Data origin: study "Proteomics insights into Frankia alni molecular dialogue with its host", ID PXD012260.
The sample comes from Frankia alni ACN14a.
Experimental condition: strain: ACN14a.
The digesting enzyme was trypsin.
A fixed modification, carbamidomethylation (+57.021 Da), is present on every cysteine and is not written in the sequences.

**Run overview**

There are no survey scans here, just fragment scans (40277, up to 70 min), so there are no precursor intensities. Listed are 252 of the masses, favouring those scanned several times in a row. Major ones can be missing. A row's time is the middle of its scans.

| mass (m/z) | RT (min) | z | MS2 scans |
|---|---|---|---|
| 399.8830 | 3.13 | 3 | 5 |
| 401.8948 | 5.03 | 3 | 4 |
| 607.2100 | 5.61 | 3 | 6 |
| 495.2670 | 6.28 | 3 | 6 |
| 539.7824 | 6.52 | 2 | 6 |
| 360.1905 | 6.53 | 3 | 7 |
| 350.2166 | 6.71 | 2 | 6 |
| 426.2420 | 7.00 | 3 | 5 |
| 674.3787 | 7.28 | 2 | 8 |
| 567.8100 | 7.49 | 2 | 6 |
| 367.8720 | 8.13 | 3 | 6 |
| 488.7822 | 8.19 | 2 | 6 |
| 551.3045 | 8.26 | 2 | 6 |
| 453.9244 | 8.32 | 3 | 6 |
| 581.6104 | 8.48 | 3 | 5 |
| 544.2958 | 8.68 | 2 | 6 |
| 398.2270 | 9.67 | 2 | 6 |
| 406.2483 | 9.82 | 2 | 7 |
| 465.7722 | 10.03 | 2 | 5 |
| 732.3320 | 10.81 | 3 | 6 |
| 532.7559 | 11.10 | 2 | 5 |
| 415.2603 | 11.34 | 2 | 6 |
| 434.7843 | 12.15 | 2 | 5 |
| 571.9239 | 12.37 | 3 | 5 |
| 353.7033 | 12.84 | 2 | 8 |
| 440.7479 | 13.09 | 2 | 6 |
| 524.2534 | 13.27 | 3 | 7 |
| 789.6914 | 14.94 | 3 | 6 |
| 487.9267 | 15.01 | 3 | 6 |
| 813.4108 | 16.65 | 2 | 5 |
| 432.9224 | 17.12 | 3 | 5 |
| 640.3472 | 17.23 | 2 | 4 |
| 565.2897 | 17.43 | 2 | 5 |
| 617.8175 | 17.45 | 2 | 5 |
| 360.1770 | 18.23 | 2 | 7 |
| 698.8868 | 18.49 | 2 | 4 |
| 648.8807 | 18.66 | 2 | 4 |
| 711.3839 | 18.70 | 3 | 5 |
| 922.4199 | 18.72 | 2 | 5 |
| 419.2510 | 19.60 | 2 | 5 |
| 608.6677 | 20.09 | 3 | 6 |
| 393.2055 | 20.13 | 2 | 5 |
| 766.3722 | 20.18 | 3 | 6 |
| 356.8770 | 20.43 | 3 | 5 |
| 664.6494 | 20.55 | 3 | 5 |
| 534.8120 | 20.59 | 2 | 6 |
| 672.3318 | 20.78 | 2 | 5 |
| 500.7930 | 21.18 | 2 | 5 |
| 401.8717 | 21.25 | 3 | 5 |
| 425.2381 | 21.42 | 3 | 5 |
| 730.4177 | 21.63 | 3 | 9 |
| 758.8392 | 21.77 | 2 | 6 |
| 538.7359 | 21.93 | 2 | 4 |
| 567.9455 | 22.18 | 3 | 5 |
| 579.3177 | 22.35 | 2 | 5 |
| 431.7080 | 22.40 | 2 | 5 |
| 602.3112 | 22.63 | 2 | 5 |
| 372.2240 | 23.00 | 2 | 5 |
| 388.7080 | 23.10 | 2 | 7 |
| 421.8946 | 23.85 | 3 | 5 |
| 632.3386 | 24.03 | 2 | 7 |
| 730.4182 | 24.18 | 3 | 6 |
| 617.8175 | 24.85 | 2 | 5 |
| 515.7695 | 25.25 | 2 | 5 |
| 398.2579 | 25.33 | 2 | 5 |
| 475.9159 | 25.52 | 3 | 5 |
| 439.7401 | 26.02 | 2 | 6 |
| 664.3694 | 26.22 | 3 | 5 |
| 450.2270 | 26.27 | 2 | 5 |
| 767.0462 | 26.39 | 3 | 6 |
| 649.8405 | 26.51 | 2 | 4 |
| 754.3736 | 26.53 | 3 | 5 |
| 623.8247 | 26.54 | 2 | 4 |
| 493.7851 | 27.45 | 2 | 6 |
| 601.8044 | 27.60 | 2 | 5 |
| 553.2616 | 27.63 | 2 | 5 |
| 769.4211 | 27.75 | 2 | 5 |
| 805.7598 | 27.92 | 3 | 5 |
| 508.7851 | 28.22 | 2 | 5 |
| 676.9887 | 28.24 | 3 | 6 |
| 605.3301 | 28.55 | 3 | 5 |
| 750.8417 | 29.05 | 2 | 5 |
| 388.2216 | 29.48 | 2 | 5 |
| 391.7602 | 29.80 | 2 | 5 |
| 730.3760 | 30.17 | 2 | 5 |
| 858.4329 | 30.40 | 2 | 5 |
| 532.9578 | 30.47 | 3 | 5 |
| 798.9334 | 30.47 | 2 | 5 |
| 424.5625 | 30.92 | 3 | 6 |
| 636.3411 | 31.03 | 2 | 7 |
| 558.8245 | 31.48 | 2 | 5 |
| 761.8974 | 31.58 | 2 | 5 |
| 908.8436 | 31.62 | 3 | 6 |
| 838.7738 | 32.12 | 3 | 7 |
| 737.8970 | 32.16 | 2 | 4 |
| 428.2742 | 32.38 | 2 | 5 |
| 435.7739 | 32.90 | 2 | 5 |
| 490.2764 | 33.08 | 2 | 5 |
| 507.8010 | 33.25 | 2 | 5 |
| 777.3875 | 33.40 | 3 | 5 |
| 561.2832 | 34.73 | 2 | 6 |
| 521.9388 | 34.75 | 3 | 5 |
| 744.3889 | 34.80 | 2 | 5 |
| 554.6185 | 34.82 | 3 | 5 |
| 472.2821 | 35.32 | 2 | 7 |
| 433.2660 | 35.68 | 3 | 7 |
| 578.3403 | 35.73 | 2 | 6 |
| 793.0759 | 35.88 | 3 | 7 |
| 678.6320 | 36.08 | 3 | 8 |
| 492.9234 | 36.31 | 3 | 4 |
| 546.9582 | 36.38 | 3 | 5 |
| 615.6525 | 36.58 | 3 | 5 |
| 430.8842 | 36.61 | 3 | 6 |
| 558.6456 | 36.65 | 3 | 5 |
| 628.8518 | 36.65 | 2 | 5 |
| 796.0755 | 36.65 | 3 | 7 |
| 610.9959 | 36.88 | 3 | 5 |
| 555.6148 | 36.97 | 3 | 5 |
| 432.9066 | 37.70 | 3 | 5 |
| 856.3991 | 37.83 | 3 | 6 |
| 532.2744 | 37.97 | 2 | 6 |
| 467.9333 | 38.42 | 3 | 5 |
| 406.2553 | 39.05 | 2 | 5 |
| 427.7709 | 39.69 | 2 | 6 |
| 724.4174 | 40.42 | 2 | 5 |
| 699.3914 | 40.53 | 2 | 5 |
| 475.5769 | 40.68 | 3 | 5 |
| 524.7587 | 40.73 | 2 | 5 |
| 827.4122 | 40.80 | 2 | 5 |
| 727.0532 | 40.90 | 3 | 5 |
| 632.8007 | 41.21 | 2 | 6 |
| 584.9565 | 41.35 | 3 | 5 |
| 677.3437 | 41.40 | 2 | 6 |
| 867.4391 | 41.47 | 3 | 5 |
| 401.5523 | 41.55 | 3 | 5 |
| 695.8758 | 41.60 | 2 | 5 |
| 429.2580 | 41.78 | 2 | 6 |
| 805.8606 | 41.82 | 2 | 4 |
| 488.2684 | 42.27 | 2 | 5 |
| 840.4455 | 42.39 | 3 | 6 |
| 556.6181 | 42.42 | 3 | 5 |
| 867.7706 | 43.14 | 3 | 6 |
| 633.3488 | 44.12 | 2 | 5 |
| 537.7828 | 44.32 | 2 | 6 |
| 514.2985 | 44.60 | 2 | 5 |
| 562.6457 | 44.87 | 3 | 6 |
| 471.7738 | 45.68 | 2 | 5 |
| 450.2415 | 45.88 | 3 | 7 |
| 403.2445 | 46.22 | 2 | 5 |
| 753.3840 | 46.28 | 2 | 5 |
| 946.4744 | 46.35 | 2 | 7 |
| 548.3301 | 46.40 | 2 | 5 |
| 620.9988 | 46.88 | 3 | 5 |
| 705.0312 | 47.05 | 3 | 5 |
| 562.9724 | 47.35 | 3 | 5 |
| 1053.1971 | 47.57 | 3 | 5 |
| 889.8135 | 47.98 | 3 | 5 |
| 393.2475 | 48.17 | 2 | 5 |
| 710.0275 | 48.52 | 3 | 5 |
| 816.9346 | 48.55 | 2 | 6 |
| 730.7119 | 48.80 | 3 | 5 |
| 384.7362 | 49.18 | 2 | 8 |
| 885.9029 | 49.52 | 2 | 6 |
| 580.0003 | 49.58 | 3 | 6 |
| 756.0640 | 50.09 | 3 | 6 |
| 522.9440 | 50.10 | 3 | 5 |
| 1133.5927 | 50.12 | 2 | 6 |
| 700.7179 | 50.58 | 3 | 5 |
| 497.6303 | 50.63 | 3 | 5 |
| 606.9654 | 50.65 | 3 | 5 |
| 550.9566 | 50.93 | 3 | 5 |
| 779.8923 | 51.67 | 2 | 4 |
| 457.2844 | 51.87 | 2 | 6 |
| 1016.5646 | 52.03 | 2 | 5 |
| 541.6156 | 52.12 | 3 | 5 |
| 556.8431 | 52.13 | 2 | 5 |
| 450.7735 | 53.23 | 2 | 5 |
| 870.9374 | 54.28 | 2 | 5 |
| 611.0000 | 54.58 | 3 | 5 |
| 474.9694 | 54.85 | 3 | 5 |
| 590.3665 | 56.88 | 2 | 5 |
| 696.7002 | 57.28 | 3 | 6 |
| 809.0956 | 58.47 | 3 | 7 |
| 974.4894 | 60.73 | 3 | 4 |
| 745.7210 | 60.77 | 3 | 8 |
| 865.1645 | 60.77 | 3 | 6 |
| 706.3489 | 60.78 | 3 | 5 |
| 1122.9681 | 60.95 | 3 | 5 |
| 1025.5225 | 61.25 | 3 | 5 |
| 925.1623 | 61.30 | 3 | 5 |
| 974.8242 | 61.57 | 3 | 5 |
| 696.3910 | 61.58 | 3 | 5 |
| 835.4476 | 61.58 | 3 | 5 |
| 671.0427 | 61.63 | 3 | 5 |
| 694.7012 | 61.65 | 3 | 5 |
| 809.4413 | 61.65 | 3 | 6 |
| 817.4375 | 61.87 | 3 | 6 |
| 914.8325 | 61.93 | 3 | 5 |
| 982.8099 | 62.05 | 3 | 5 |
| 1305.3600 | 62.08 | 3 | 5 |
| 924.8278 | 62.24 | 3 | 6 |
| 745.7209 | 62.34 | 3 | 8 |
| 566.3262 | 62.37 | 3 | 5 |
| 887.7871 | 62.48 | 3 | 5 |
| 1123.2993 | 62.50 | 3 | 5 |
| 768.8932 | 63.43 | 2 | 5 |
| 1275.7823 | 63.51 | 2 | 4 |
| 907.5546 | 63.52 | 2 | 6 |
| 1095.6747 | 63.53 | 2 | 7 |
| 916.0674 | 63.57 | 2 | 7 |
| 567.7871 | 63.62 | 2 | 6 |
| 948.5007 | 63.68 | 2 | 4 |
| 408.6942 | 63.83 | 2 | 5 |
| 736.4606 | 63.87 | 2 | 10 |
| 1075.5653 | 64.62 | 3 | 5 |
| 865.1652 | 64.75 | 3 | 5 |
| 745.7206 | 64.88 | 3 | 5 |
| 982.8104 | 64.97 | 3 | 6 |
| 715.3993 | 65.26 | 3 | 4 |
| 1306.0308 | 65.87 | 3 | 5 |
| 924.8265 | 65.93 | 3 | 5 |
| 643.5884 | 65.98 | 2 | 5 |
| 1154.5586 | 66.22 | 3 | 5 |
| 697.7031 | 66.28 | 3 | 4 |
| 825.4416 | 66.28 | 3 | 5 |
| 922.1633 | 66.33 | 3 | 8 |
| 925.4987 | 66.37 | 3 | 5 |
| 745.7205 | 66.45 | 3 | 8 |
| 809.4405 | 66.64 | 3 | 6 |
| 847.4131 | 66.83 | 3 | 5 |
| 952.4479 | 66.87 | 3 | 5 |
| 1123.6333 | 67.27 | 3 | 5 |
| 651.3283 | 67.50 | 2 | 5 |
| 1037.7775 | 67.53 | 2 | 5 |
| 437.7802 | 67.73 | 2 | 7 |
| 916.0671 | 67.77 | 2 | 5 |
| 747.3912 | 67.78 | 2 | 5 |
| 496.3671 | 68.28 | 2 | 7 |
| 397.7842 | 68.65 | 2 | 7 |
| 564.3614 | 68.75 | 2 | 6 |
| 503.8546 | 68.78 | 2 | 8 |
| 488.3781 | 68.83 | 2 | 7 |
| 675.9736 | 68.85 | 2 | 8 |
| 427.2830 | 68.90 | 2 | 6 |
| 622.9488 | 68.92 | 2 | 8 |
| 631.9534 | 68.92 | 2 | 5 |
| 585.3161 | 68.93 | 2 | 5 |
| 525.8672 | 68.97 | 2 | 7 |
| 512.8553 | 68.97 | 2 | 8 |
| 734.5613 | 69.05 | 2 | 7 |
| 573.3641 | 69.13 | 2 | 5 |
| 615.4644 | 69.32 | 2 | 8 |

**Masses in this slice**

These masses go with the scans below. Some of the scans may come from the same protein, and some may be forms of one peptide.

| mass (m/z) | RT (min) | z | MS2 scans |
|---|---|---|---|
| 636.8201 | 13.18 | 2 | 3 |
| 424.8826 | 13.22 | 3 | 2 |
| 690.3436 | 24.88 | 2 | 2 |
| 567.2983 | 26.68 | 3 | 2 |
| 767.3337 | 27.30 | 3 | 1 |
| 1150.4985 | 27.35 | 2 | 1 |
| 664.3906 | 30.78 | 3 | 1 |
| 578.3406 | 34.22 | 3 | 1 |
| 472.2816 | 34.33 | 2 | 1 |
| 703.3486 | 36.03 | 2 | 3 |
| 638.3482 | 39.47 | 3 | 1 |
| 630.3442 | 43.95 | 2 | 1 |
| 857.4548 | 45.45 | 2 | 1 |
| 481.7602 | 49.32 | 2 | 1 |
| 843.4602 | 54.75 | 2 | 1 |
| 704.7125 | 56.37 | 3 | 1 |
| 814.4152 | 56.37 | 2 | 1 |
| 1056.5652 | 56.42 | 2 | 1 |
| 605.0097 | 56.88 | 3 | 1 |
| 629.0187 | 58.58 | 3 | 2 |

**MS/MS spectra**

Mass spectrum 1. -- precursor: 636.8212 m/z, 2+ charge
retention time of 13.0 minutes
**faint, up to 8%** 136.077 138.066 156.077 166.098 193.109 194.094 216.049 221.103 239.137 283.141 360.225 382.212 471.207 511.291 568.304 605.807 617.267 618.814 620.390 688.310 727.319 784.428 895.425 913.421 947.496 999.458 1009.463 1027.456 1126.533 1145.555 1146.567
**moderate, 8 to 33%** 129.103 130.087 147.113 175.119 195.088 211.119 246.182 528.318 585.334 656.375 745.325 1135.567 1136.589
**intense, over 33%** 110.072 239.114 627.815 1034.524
Ions assigned: 147.11: y1 +K, 246.18: y2 +V, 360.23: y3 +N, 528.32: y5 +PA, 585.33: y6 +G, 656.38: y7 +A, 784.43: y8 +Q, 947.50: y9 +Y, 1034.52: y10 +S, 1135.57: y11 +T, 239.11: b2 +HT, 617.27: b5 +SYQ, 688.31: b6 +A, 745.33: b7 +G, 913.42: b9 +PA, 1027.46: b10 +N, 1126.53: b11 +V, 129.10: y1-18, 130.09: y1-17, 511.29: y5-17, 568.30: y6-17, 221.10: b2-18, 471.21: b4-18, 727.32: b7-18, 1009.46: b10-18, 211.12: a2, 627.82: precursor-18^2, 283.14: int PAN, 382.21: int PANV, 110.07: immonium H, 136.08: immonium Y
Peptide call: HTSYQAGPANVK (confident, 99%)

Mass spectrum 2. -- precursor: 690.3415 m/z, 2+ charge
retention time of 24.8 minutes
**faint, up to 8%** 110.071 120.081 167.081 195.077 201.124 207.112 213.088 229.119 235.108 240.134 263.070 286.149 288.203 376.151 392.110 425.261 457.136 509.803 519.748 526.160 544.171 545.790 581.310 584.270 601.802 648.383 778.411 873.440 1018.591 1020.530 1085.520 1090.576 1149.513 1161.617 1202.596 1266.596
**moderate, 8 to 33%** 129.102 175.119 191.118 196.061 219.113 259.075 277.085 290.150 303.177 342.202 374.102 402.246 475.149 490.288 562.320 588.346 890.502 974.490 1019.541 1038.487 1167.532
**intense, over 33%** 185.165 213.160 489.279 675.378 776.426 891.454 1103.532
Ions assigned: 175.12: y1 +R, 303.18: y2 +Q, 402.25: y3 +V, 489.28: y4 +S, 588.35: y5 +V, 675.38: y6 +S, 776.43: y7 +T, 891.45: y8 +D, 1038.49: y9 +M[Oxidation], 519.75: y9^2, 1167.53: y10 +E, 584.27: y10^2, 1266.60: y11 +V, 213.16: b2 +IV, 342.20: b3 +E, 286.15: y2-17, 873.44: y8-18, 974.49: y9-64, 1103.53: y10-64, 1149.51: y10-18, 1202.60: y11-64, 185.17: a2, 201.12: int VE-28, 229.12: int VE, 259.08: int EM[Oxidation]-18, 263.07: int M[Oxidation]D, 277.09: int EM[Oxidation], 374.10: int EM[Oxidation]D-18, 376.15: int VEM[Oxidation], 392.11: int EM[Oxidation]D
Peptide call: IVEM[Oxidation]DTSVSVQR (probable, 90%)
Another precursor seems to contribute: AFAAELSQHHIR/2 at m/z 690.36, with 219.11: b2, 288.20: y2, 290.15: b3, 425.26: y3, 562.32: y4, 1019.54: y8, 1090.58: y9, 1161.62: y10

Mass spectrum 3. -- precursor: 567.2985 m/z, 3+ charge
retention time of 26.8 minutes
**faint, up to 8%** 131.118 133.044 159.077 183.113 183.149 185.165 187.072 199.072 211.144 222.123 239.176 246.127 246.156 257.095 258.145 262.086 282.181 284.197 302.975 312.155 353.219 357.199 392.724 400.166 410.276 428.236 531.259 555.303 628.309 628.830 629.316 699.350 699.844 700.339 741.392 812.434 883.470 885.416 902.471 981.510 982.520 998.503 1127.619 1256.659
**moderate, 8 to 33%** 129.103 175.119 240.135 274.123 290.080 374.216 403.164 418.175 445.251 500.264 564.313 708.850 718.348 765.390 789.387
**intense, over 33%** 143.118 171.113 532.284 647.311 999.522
Ions assigned: 175.12: y1 +R, 246.16: y2 +A, 374.22: y3 +Q, 445.25: y4 +A, 532.28: y5 +S, 647.31: y6 +D, 718.35: y7 +A, 789.39: y8 +A, 902.47: y9 +L, 999.52: y10 +P, 500.26: y10^2, 1127.62: y11 +K, 564.31: y11^2, 1256.66: y12 +E, 628.83: y12^2, 708.85: y13^2 +C, 765.39: y14^2 +L, 171.11: b2 +AV, 284.20: b3 +L, 700.34: y7-18, 981.51: y10-18, 555.30: y11-18^2, 699.84: y13-18^2, 143.12: a2, 159.08: int SA, 183.15: int PL-28, 187.07: int AD, 211.14: int PL, 240.14: int EK-18, 246.13: int LC-28, 258.15: int EK, 262.09: int CE-28, 274.12: int LC, 282.18: int PLA, 290.08: int CE, 353.22: int PLAA, 400.17: int CEK-18, 403.16: int LCE, 410.28: int KPLA, 418.18: int CEK, 531.26: int LCEK, 133.04: immonium C(cam)
Peptide call: AVLCEKPLAADSAQAR (confident, 99%)

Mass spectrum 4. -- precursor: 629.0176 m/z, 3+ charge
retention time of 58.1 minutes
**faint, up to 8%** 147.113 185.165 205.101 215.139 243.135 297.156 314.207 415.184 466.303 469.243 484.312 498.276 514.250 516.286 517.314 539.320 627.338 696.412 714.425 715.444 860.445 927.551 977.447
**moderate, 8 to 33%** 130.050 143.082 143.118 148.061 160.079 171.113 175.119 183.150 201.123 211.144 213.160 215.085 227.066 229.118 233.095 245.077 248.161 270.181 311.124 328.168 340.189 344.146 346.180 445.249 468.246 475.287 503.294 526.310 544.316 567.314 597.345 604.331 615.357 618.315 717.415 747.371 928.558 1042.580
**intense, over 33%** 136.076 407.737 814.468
Ions assigned: 147.11: y1 +K, 248.16: y2 +T, 475.29: y4 +QV, 604.33: y5 +E, 717.42: y6 +L, 814.47: y7 +P, 407.74: y7^2, 927.55: y8 +L, 1042.58: y9 +D, 233.10: b2 +MT, 346.18: b3 +I, 445.25: b4 +V, 544.32: b5 +V, 615.36: b6 +A, 714.43: b7 +V, 627.34: y11-17^2, 215.09: b2-18, 328.17: b3-18, 526.31: b5-18, 597.35: b6-18, 696.41: b7-18, 205.10: a2, 143.12: int VA-28, 171.11: int VA, 183.15: int LP-28, 185.17: int IV-28, 201.12: int VT, 211.14: int LP, 213.16: int IV, 215.14: int TI, 227.07: int ED-18, 229.12: int VE, 243.14: int LE, 245.08: int ED, 270.18: int VVA, 314.21: int TIV, 340.19: int PLE, 344.15: int VED, 415.18: int AVED, 468.25: int PLEQ, 567.31: int PLEQV
Peptide call: MTIVVAVEDLPLEQVTK (confident, 99%)

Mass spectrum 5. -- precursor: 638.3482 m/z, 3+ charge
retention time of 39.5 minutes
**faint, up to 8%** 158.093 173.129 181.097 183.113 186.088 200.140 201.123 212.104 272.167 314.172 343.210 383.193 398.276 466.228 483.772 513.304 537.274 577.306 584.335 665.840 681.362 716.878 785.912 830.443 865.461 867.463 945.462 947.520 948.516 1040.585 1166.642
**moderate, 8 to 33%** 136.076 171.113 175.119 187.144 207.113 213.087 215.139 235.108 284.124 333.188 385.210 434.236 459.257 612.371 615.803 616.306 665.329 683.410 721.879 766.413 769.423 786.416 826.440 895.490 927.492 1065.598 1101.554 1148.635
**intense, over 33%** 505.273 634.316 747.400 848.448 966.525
Ions assigned: 175.12: y1 +R, 333.19: y3 +GT, 434.24: y4 +T, 505.27: y5 +A, 634.32: y6 +E, 747.40: y7 +I, 848.45: y8 +T, 947.52: y9 +V, 200.14: b2 +AK, 398.28: b4 +VV, 513.30: b5 +D, 612.37: b6 +V, 683.41: b7 +A, 895.49: b9 +PD, 966.53: b10 +A, 483.77: b10^2, 1065.60: b11 +V, 1166.64: b12 +T, 158.09: y1-17, 616.31: y6-18, 830.44: y8-18, 183.11: b2-17, 948.52: b10-18, 1148.64: b12-18, 171.11: int VA, 173.13: int VT-28, 187.14: int TI-28, 201.12: int VT, 213.09: int PD, 215.14: int TI, 284.12: int APD, 314.17: int VVD, 383.19: int DVAP, 385.21: int VDVA
Peptide call: AKVVDVAPDAVTIEATGTR (confident, 99%)
Another precursor seems to contribute: YALTGPESLPAR/2 at m/z 637.84, with 235.11: b2, 343.21: y3, 769.42: y7, 826.44: y8, 927.49: y9

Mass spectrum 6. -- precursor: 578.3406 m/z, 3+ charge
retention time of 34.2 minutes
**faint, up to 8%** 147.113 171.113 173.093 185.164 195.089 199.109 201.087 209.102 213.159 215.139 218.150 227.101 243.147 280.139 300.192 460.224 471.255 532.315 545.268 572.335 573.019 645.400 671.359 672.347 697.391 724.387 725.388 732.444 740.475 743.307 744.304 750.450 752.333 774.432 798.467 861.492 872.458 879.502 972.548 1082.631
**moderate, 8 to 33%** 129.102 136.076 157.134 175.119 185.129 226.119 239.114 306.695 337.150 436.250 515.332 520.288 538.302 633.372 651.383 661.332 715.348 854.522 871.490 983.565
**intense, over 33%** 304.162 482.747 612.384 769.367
Ions assigned: 175.12: y1 +R, 515.33: y5, 612.38: y6 +P, 306.70: y6^2, 740.48: y7 +K, 854.52: y8 +N, 983.57: y9 +E, 1082.63: y10 +V, 239.11: b2 +HT, 538.30: b5 +LSV, 651.38: b6 +L, 750.45: b7 +V, 879.50: b8 +E, 520.29: b5-18, 633.37: b6-18, 732.44: b7-18, 861.49: b8-18, 572.34: precursor-18^3, 300.19: int LSV, 471.26: int VENK
Peptide call: HTLSVLVENKPGVLAR (confident, 99%)

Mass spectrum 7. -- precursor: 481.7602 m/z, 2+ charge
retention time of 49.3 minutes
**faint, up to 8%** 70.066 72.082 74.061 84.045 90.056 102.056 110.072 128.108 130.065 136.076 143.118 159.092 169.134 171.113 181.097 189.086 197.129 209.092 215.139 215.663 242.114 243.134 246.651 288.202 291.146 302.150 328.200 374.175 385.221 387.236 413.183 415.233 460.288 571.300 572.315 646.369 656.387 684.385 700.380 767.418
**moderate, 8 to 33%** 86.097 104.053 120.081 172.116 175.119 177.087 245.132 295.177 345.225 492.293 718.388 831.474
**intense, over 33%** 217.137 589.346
Ions assigned: 175.12: y1 +R, 288.20: y2 +I, 345.23: y3 +G, 492.29: y4 +F, 246.65: y4^2, 589.35: y5 +P, 295.18: y5^2, 718.39: y6 +E, 831.47: y7 +L, 245.13: b2 +ML, 374.18: b3 +E, 328.20: y3-17, 572.32: y5-17, 700.38: y6-18, 217.14: a2, 143.12: int GI-28, 171.11: int GI, 215.14: int LE-28, 243.13: int LE, 302.15: int PFG, 415.23: int PFGI, 70.07: immonium P, 84.05: immonium E-18, 86.10: immonium L/I, 102.06: immonium E, 104.05: immonium M, 120.08: immonium F
Peptide call: MLEPFGIR (confident, 99%)

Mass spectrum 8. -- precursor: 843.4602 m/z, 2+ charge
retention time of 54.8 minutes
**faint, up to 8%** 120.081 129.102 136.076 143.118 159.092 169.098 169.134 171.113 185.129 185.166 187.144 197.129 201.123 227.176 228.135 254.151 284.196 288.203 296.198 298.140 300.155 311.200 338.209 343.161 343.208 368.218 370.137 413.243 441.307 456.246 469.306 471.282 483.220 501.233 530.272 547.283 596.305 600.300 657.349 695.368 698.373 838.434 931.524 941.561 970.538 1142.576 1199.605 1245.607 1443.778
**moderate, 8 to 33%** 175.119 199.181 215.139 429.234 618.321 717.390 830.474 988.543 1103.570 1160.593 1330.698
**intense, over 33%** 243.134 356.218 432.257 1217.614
Ions assigned: 175.12: y1 +R, 288.20: y2 +L, 432.26: y4 +GS, 547.28: y5 +D, 618.32: y6 +A, 717.39: y7 +V, 830.47: y8 +I, 931.52: y9 +T, 988.54: y10 +G, 1103.57: y11 +D, 1160.59: y12 +G, 1217.61: y13 +G, 1330.70: y14 +L, 1443.78: y15 +L, 243.13: b2 +LE, 356.22: b3 +L, 469.31: b4 +L, 698.37: b7 +GGD, 970.54: y10-18, 1142.58: y12-18, 1199.61: y13-18, 338.21: b3-18, 838.43: b9-18, 215.14: a2, 441.31: a4, 143.12: int LG-28, 171.11: int LG, 199.18: int LL-28, 201.12: int SL, 227.18: int LL, 228.14: int LGG, 284.20: int LLG, 343.16: int LGGD, 413.24: int ELLG
Peptide call: LELLGGDGTIVADGSLR (confident, 99%)

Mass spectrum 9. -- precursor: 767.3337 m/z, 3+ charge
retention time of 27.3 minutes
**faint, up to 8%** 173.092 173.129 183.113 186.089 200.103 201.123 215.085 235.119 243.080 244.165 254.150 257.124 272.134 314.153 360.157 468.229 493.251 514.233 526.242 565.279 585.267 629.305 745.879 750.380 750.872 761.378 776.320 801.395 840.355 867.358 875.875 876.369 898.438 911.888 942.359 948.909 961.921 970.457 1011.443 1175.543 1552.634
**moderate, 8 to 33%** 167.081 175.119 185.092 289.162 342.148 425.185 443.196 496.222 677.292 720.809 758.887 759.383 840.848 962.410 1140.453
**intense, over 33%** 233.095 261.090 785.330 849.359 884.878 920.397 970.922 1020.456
Ions assigned: 175.12: y1 +R, 289.16: y2 +N, 942.36: y7, 1140.45: y9 +PT, 677.29: y11^2 +GR, 720.81: y12^2 +S, 785.33: y13^2 +E, 849.36: y14^2 +Q, 884.88: y15^2 +A, 920.40: y16^2 +A, 970.92: y17^2 +T, 1020.46: y18^2 +V, 261.09: b2 +EM, 360.16: b3 +V, 629.31: b12^2, 272.13: y2-17, 1552.63: y13-17, 776.32: y13-18^2, 840.36: y14-18^2, 840.85: y14-17^2, 875.88: y15-18^2, 876.37: y15-17^2, 911.89: y16-17^2, 961.92: y17-18^2, 962.41: y17-17^2, 1011.44: y18-18^2, 243.08: b2-18, 342.15: b3-18, 443.20: b4-18, 514.23: b5-18, 585.27: b6-18, 233.10: a2, 173.09: int TA, 173.13: int VT-28, 183.11: int VT-18, 200.10: int AQ, 201.12: int VT
Peptide call: EMVTAAQESGRPTGCCFENR (confident, 99%)

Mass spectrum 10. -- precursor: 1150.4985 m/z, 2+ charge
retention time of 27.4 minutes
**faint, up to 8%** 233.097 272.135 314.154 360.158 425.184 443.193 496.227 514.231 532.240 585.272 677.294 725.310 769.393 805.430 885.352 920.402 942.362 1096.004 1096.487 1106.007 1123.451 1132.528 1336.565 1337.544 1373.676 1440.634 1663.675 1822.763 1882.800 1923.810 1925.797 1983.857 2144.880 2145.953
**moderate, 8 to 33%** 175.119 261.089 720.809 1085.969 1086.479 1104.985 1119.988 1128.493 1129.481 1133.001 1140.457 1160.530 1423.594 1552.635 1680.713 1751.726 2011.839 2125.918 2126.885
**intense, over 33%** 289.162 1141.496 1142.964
Same neutral mass as scan 9, in a different charge state and at about the same time. Shared peaks include that scan's b3, y1, y2, y7, y9, y11^2, y12^2 and y16^2.
Ions assigned: 175.12: y1 +R, 289.16: y2 +N, 725.31: y5 +CFE, 942.36: y7 +GC, 1140.46: y9 +PT, 677.29: y11^2 +GR, 1440.63: y12 +S, 720.81: y12^2, 920.40: y16^2, 1085.97: y19^2 +MVT, 261.09: b2 +EM, 360.16: b3 +V, 532.24: b5 +TA, 1160.53: b11, 1882.80: b17, 2011.84: b18 +E, 272.14: y2-17, 1123.45: y9-17, 1336.57: y11-17, 1423.59: y12-17, 1552.64: y13-17, 1680.71: y14-17, 1751.73: y15-17, 1822.76: y16-17, 1923.81: y17-17, 443.19: b4-18, 514.23: b5-18, 585.27: b6-18, 233.10: a2, 1141.50: precursor-18^2, 1086.48: y19^2 13C
Peptide call: EMVTAAQESGRPTGCCFENR (confident, 99%)

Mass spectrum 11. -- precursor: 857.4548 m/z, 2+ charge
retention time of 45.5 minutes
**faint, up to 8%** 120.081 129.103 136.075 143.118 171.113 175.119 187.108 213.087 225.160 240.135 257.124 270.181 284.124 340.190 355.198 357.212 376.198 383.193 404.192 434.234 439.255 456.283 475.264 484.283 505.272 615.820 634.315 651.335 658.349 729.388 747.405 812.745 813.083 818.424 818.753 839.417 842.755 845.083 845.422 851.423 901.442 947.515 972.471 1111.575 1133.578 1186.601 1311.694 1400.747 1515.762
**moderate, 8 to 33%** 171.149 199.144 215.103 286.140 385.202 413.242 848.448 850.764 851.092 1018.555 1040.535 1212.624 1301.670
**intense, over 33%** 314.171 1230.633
Against scan 5, this peptide measures about 199.13 Da lighter. Recurring here: scan 5's y1, y4, y5, y6, y7, y8 and y9. Moved by the same mass: that scan's b4 to 199.14 (b2 here), b5 to 314.17 (b3 here), b6 to 413.24 (b4 here).
Ions assigned: 175.12: y1 +R, 434.23: y4 +TGT, 505.27: y5 +A, 634.32: y6 +E, 747.41: y7 +I, 848.45: y8 +T, 947.52: y9 +V, 1018.56: y10 +A, 1133.58: y11 +D, 1230.63: y12 +P, 615.82: y12^2, 1301.67: y13 +A, 651.34: y13^2, 1400.75: y14 +V, 1515.76: y15 +D, 199.14: b2 +VV, 314.17: b3 +D, 413.24: b4 +V, 729.39: y7-18, 1212.62: y12-18, 171.15: a2, 143.12: int VA-28, 171.11: int VA, 187.11: int VD-28, 213.09: int PD, 215.10: int VD, 284.12: int APD, 286.14: int DVA, 383.19: int DVAP
Peptide call: VVDVAPDAVTIEATGTR (confident, 99%)

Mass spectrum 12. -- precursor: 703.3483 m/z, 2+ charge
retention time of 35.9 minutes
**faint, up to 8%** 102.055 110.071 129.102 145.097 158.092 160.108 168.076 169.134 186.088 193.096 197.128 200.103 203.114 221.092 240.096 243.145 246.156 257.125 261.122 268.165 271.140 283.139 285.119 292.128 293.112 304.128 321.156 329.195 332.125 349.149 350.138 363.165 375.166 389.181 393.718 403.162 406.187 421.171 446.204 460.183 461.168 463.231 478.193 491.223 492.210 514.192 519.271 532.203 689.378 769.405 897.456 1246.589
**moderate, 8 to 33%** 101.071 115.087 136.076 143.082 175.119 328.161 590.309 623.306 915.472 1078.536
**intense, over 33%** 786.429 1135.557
Ions assigned: 175.12: y1 +R, 246.16: y2 +A, 406.19: y3 +C, 519.27: y4 +L, 590.31: y5 +A, 689.38: y6 +V, 786.43: y7 +P, 393.72: y7^2, 915.47: y8 +E, 1078.54: y9 +Y, 1135.56: y10 +G, 143.08: b2 +AA, 271.14: b3 +Q, 328.16: b4 +G, 491.22: b5 +Y, 158.09: y1-17, 769.41: y7-17, 897.46: y8-18, 1246.59: y11-17, 623.31: y11-18^2, 115.09: a2, 243.15: a3, 463.23: a5, 169.13: int PV-28, 186.09: int QG, 193.10: int GY-28, 197.13: int PV, 200.10: int AQ, 221.09: int GY, 257.13: int AQG, 268.17: int PVA, 293.11: int YE, 332.13: int GYE-18, 349.15: int QGY, 350.14: int GYE, 478.19: int QGYE, 101.07: immonium Q, 102.06: immonium E, 136.08: immonium Y
Peptide call: AAQGYEPVALCAR (confident, 99%)

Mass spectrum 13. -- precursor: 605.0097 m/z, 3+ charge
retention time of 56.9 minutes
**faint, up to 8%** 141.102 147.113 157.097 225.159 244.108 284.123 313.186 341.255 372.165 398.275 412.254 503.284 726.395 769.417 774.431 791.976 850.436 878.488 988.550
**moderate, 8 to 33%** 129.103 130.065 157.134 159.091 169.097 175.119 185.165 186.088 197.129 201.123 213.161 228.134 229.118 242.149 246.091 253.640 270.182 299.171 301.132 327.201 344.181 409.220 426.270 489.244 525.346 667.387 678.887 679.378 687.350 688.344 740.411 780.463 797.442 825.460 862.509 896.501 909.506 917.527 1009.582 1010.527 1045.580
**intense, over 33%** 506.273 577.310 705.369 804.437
Ions assigned: 175.12: y1 +R, 409.22: y3 +AY, 506.27: y4 +P, 253.64: y4^2, 577.31: y5 +A, 705.37: y6 +Q, 804.44: y7 +V, 917.53: y8 +I, 988.55: y9 +A, 1045.58: y10 +G, 157.10: b2 +VG, 270.18: b3 +I, 426.27: b5 +VG, 825.46: b9, 896.50: b10 +A, 1009.58: b11 +I, 489.24: y4-17, 688.34: y6-17, 878.49: b10-18, 129.10: a2, 398.28: a5, 141.10: int AP-28, 169.10: int AP, 185.17: int IV-28, 213.16: int IV, 228.13: int VQ, 242.15: int GAI, 244.11: int GW, 299.17: int VQA, 301.13: int GWG, 313.19: int VGVG, 327.20: int GIVG, 372.17: int GWGA, 412.25: int AIVQ, 159.09: immonium W
Peptide call: VGIVGVGWGAIVQAPAYR (confident, 99%)

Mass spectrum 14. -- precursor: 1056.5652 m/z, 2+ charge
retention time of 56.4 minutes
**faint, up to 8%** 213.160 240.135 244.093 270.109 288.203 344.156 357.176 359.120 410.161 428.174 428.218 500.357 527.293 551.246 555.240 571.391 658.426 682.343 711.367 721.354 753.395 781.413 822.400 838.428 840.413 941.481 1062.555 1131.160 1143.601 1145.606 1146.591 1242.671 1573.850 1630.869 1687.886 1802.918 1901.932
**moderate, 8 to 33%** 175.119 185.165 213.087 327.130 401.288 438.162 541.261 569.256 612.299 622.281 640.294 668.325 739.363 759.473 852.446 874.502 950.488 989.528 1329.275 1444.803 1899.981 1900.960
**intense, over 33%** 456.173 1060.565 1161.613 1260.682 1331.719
Ions assigned: 175.12: y1 +R, 288.20: y2 +L, 401.29: y3 +L, 500.36: y4 +V, 571.39: y5 +A, 658.43: y6 +S, 759.47: y7 +T, 874.50: y8 +D, 989.53: y9 +D, 1060.57: y10 +A, 1161.61: y11 +T, 1260.68: y12 +V, 1331.72: y13 +A, 1444.80: y14 +L, 1573.85: y15 +E, 1630.87: y16 +G, 1687.89: y17 +G, 1802.92: y18 +D, 1899.98: y19 +P, 950.49: y19^2, 213.16: b2 +VL, 668.33: b7, 781.41: b8 +L, 852.45: b9 +A, 1143.60: y11-18, 1242.67: y12-18, 941.48: y19-18^2, 185.17: a2, 213.09: int PD, 244.09: int GGE, 270.11: int PDG, 327.13: int PDGG, 357.18: int GGEL, 359.12: int DGGE, 456.17: int PDGGE, 569.26: int PDGGEL
Peptide call: VLPDGGELAVTADDTSAVLLR (confident, 99%)

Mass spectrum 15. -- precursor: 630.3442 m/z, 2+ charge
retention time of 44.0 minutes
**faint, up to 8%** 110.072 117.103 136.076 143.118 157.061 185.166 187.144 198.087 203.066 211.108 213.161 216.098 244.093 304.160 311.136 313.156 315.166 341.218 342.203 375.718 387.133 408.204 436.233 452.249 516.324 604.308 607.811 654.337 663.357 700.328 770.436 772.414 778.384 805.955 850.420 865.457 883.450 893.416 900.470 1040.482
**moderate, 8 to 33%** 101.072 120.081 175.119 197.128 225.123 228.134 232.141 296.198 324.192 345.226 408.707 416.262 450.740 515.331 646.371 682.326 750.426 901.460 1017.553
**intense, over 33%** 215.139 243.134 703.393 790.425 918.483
Ions assigned: 175.12: y1 +R, 232.14: y2 +G, 345.23: y3 +L, 416.26: y4 +A, 515.33: y5 +V, 646.37: y6 +M, 703.39: y7 +G, 790.43: y8 +S, 918.48: y9 +Q, 1017.55: y10 +V, 243.13: b2 +EL, 342.20: b3 +V, 772.41: y8-18, 900.47: y9-18, 901.46: y9-17, 450.74: y9-18^2, 225.12: b2-18, 324.19: b3-18, 452.25: b4-18, 215.14: a2, 185.17: int LV-28, 198.09: int QS-18, 213.16: int LV, 216.10: int QS, 228.13: int VQ, 315.17: int VQS, 341.22: int LVQ, 101.07: immonium Q
Peptide call: ELVQSGMVALGR (confident, 99%)

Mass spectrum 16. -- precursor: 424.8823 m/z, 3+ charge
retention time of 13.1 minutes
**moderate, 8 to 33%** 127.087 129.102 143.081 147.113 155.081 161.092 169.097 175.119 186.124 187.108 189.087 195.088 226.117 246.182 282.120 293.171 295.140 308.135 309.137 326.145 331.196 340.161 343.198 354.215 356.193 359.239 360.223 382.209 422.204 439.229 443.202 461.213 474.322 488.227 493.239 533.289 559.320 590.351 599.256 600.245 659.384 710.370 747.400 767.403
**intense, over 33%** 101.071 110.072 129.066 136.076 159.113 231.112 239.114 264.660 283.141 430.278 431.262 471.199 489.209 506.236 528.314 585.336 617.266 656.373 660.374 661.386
The same neutral mass as scan 1, in a different charge state and at about the same time. Recurring here: that scan's b2, b5, y1, y2, y3, y5, y6 and y7.
Ions assigned: 147.11: y1 +K, 246.18: y2 +V, 360.22: y3 +N, 431.26: y4 +A, 528.31: y5 +P, 264.66: y5^2, 585.34: y6 +G, 293.17: y6^2, 656.37: y7 +A, 239.11: b2 +HT, 326.15: b3 +S, 489.21: b4 +Y, 617.27: b5 +Q, 309.14: b5^2, 129.10: y1-18, 343.20: y3-17, 767.40: y8-17, 308.14: b3-18, 471.20: b4-18, 599.26: b5-18, 600.25: b5-17, 461.21: a4, 127.09: int GP-28, 129.07: int AG, 155.08: int GP, 161.09: int TS-28, 169.10: int PA, 189.09: int TS, 226.12: int AGP, 283.14: int PAN, 340.16: int GPAN, 382.21: int PANV, 101.07: immonium Q, 110.07: immonium H, 136.08: immonium Y
Peptide call: HTSYQAGPANVK (confident, 99%)

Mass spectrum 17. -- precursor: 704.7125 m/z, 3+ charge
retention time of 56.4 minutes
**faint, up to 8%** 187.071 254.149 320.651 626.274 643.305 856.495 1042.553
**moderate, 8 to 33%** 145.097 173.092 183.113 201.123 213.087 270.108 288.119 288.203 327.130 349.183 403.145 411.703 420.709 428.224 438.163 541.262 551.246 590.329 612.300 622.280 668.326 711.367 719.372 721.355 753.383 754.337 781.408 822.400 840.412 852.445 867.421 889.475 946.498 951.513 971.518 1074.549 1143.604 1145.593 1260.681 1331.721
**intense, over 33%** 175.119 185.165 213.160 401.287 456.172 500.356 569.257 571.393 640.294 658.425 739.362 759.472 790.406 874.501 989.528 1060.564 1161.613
Same neutral mass as scan 14, at another charge and at about the same time. Recurring here: scan 14's y6, y7, y8, y9, y10, y11, y12 and y13.
Ions assigned: 175.12: y1 +R, 288.20: y2 +L, 401.29: y3 +L, 500.36: y4 +V, 571.39: y5 +A, 658.43: y6 +S, 759.47: y7 +T, 874.50: y8 +D, 989.53: y9 +D, 1060.56: y10 +A, 1161.61: y11 +T, 1260.68: y12 +V, 1331.72: y13 +A, 213.16: b2 +VL, 668.33: b7, 781.41: b8 +L, 852.45: b9 +A, 951.51: b10 +V, 856.50: y8-18, 971.52: y9-18, 1042.55: y10-18, 1143.60: y11-18, 185.17: a2, 145.10: int TA-28, 173.09: int TA, 183.11: int VT-18, 187.07: int GE, 201.12: int VT, 213.09: int PD, 270.11: int PDG, 288.12: int TAD, 327.13: int PDGG, 403.15: int TADD, 456.17: int PDGGE, 569.26: int PDGGEL
Peptide call: VLPDGGELAVTADDTSAVLLR (confident, 99%)
Another precursor seems to contribute: NPEVDAQLVAQGVAEQLSSR/3 at m/z 704.37, with 349.18: y3, 590.33: y5, 719.37: y6, 754.34: b7, 790.41: y7, 867.42: b8, 889.48: y8, 946.50: y9, 1074.55: y10, 1145.59: y11

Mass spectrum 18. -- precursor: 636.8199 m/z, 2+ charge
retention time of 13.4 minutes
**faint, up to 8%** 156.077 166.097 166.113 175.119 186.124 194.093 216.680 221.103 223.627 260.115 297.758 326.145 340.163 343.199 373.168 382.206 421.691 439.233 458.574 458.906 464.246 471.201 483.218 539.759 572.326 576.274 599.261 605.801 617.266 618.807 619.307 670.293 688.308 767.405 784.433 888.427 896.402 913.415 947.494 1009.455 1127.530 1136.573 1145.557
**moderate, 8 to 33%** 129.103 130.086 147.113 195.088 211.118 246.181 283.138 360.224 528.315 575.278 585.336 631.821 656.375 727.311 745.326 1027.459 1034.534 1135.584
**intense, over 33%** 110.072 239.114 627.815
Same neutral mass as scan 16, in a different charge state and at about the same time. The peaks in common include scan 16's b3, b5, y1, y2, y3, y5, y6 and y7.
Ions assigned: 147.11: y1 +K, 246.18: y2 +V, 360.22: y3 +N, 528.32: y5 +PA, 585.34: y6 +G, 656.38: y7 +A, 784.43: y8 +Q, 947.49: y9 +Y, 1034.53: y10 +S, 1135.58: y11 +T, 239.11: b2 +HT, 326.15: b3 +S, 617.27: b5 +YQ, 688.31: b6 +A, 745.33: b7 +G, 373.17: b7^2, 421.69: b8^2 +P, 913.42: b9 +A, 1027.46: b10 +N, 129.10: y1-18, 130.09: y1-17, 343.20: y3-17, 767.41: y8-17, 221.10: b2-18, 471.20: b4-18, 599.26: b5-18, 670.29: b6-18, 727.31: b7-18, 896.40: b9-17, 1009.46: b10-18, 211.12: a2, 627.82: precursor-18^2, 283.14: int PAN, 340.16: int GPAN, 382.21: int PANV, 110.07: immonium H
Peptide call: HTSYQAGPANVK (confident, 99%)

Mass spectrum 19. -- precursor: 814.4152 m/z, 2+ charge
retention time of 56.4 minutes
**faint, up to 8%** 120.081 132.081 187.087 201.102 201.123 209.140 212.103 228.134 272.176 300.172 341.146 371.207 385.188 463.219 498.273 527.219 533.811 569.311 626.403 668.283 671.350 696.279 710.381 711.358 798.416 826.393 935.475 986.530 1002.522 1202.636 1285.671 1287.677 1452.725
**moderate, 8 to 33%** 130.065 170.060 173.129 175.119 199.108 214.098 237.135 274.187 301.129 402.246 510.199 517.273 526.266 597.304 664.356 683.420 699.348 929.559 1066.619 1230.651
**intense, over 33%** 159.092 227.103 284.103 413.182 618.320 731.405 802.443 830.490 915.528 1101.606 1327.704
Ions assigned: 175.12: y1 +R, 274.19: y2 +V, 402.25: y3 +Q, 517.27: y4 +D, 618.32: y5 +T, 731.41: y6 +I, 802.44: y7 +A, 915.53: y8 +L, 1101.61: y9 +W, 1230.65: y10 +E, 1327.70: y11 +P, 664.36: y11^2, 301.13: b2 +WN, 826.39: b6, 284.10: b2-17, 510.20: b4-17, 696.28: b5-17, 199.11: int PE-28, 212.10: int NP, 227.10: int PE, 228.13: int QV, 272.18: int WL-28, 300.17: int WL, 341.15: int NPE, 371.21: int WLA, 413.18: int PEW, 526.27: int PEWL, 597.30: int PEWLA, 159.09: immonium W
Peptide call: WNPEWLAITDQVR (confident, 99%)

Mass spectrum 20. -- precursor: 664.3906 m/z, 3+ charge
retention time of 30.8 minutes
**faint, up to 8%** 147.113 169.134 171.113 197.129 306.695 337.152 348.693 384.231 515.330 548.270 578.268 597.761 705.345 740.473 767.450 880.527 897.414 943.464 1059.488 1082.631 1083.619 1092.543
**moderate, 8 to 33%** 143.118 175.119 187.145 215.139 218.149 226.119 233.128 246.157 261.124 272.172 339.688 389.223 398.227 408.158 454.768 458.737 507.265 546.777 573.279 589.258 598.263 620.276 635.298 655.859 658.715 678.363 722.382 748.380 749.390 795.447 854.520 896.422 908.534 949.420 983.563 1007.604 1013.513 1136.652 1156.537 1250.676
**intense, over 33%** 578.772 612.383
Ions assigned: 175.12: y1 +R, 246.16: y2 +A, 515.33: y5 +GVL, 612.38: y6 +P, 306.70: y6^2, 740.47: y7 +K, 854.52: y8 +N, 983.56: y9 +E, 1082.63: y10 +V, 348.69: b6^2, 795.45: b7 +V, 398.23: b7^2, 908.53: b8 +L, 454.77: b8^2, 1007.60: b9 +V, 1136.65: b10 +E, 1250.68: b11 +N, 678.36: b6-18, 339.69: b6-18^2, 389.22: b7-18^2, 767.45: a7, 187.15: int TL-28, 197.13: int TL-18, 215.14: int TL
Peptide call: TRHTLSVLVENKPGVLAR with an M+1 precursor (confident, 99%)

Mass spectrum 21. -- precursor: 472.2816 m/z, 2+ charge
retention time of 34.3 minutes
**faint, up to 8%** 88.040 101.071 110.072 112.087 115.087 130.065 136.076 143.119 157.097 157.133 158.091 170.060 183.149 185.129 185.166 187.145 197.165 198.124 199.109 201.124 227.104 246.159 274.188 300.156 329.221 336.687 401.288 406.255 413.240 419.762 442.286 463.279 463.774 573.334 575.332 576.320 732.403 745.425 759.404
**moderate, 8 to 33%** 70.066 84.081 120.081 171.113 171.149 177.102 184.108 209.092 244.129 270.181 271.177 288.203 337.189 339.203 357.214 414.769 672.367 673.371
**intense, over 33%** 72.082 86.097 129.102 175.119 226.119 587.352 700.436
Ions assigned: 175.12: y1 +R, 288.20: y2 +I, 401.29: y3 +L, 587.35: y5 +DA, 700.44: y6 +L, 414.77: y7^2 +K, 244.13: b2 +DK, 357.21: b3 +L, 158.09: y1-17, 271.18: y2-17, 406.26: y7-17^2, 226.12: b2-18, 227.10: b2-17, 339.20: b3-18, 88.04: a1, 329.22: a3, 463.28: precursor-18^2, 463.77: precursor-17^2, 157.13: int AL-28, 185.13: int AL, 300.16: int LDA, 413.24: int LDAL, 84.08: immonium K-17, 86.10: immonium L/I, 112.09: immonium R-17
Peptide call: DKLDALIR (probable, 90%); DKLLDALR (unlikely, 10%)
Another sequence also explains some of the peaks.

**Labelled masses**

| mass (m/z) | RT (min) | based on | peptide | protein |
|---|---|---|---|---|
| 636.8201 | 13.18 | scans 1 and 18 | HTSYQAGPANVK | Myo-inositol 2-dehydrogenase (Q0RJW1) |
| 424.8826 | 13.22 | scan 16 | HTSYQAGPANVK | Myo-inositol 2-dehydrogenase (Q0RJW1) |
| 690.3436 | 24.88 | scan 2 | IVEM[Oxidation]DTSVSVQR | ilvH |
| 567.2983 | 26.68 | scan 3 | AVLCEKPLAADSAQAR | Myo-inositol 2-dehydrogenase (Q0RJW1) |
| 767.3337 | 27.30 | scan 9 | EMVTAAQESGRPTGCCFENR | Myo-inositol 2-dehydrogenase (Q0RJW1) |
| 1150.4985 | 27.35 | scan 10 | EMVTAAQESGRPTGCCFENR | Myo-inositol 2-dehydrogenase (Q0RJW1) |
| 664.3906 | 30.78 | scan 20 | TRHTLSVLVENKPGVLAR with an M+1 precursor | ilvH |
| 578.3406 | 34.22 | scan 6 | HTLSVLVENKPGVLAR | ilvH |
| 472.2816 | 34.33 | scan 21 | DKLDALIR | ilvH |
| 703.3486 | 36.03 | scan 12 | AAQGYEPVALCAR | Myo-inositol 2-dehydrogenase (Q0RJW1) |
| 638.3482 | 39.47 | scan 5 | AKVVDVAPDAVTIEATGTR | ilvH |
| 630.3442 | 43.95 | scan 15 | ELVQSGMVALGR | ilvH |
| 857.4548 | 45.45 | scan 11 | VVDVAPDAVTIEATGTR | ilvH |
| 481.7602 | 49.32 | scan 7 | MLEPFGIR | ilvH |
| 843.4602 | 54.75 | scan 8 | LELLGGDGTIVADGSLR | Myo-inositol 2-dehydrogenase (Q0RJW1) |
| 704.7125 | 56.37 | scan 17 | VLPDGGELAVTADDTSAVLLR | Myo-inositol 2-dehydrogenase (Q0RJW1) |
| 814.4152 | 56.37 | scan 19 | WNPEWLAITDQVR | Myo-inositol 2-dehydrogenase (Q0RJW1) |
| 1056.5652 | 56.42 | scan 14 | VLPDGGELAVTADDTSAVLLR | Myo-inositol 2-dehydrogenase (Q0RJW1) |
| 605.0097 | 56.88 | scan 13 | VGIVGVGWGAIVQAPAYR | Myo-inositol 2-dehydrogenase (Q0RJW1) |
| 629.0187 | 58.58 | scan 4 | MTIVVAVEDLPLEQVTK | ilvH |

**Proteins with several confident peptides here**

- Scans 1, 3, 8, 9, 10, 12, 13, 14, 16, 17, 18 and 19: 8 peptides of Myo-inositol 2-dehydrogenase (FRAAL3556, Q0RJW1). These scans cover residues 5-35, 90-138, 211-231 and 254-282 of its 360 residues.
- Scans 2, 4, 5, 6, 7, 11, 15, 20 and 21: 9 peptides of Acetolactate synthase small subunit (ilvH, Q0RDI7). These scans cover residues 2-19, 47-63, 74-85 and 111-157 of its 174 residues.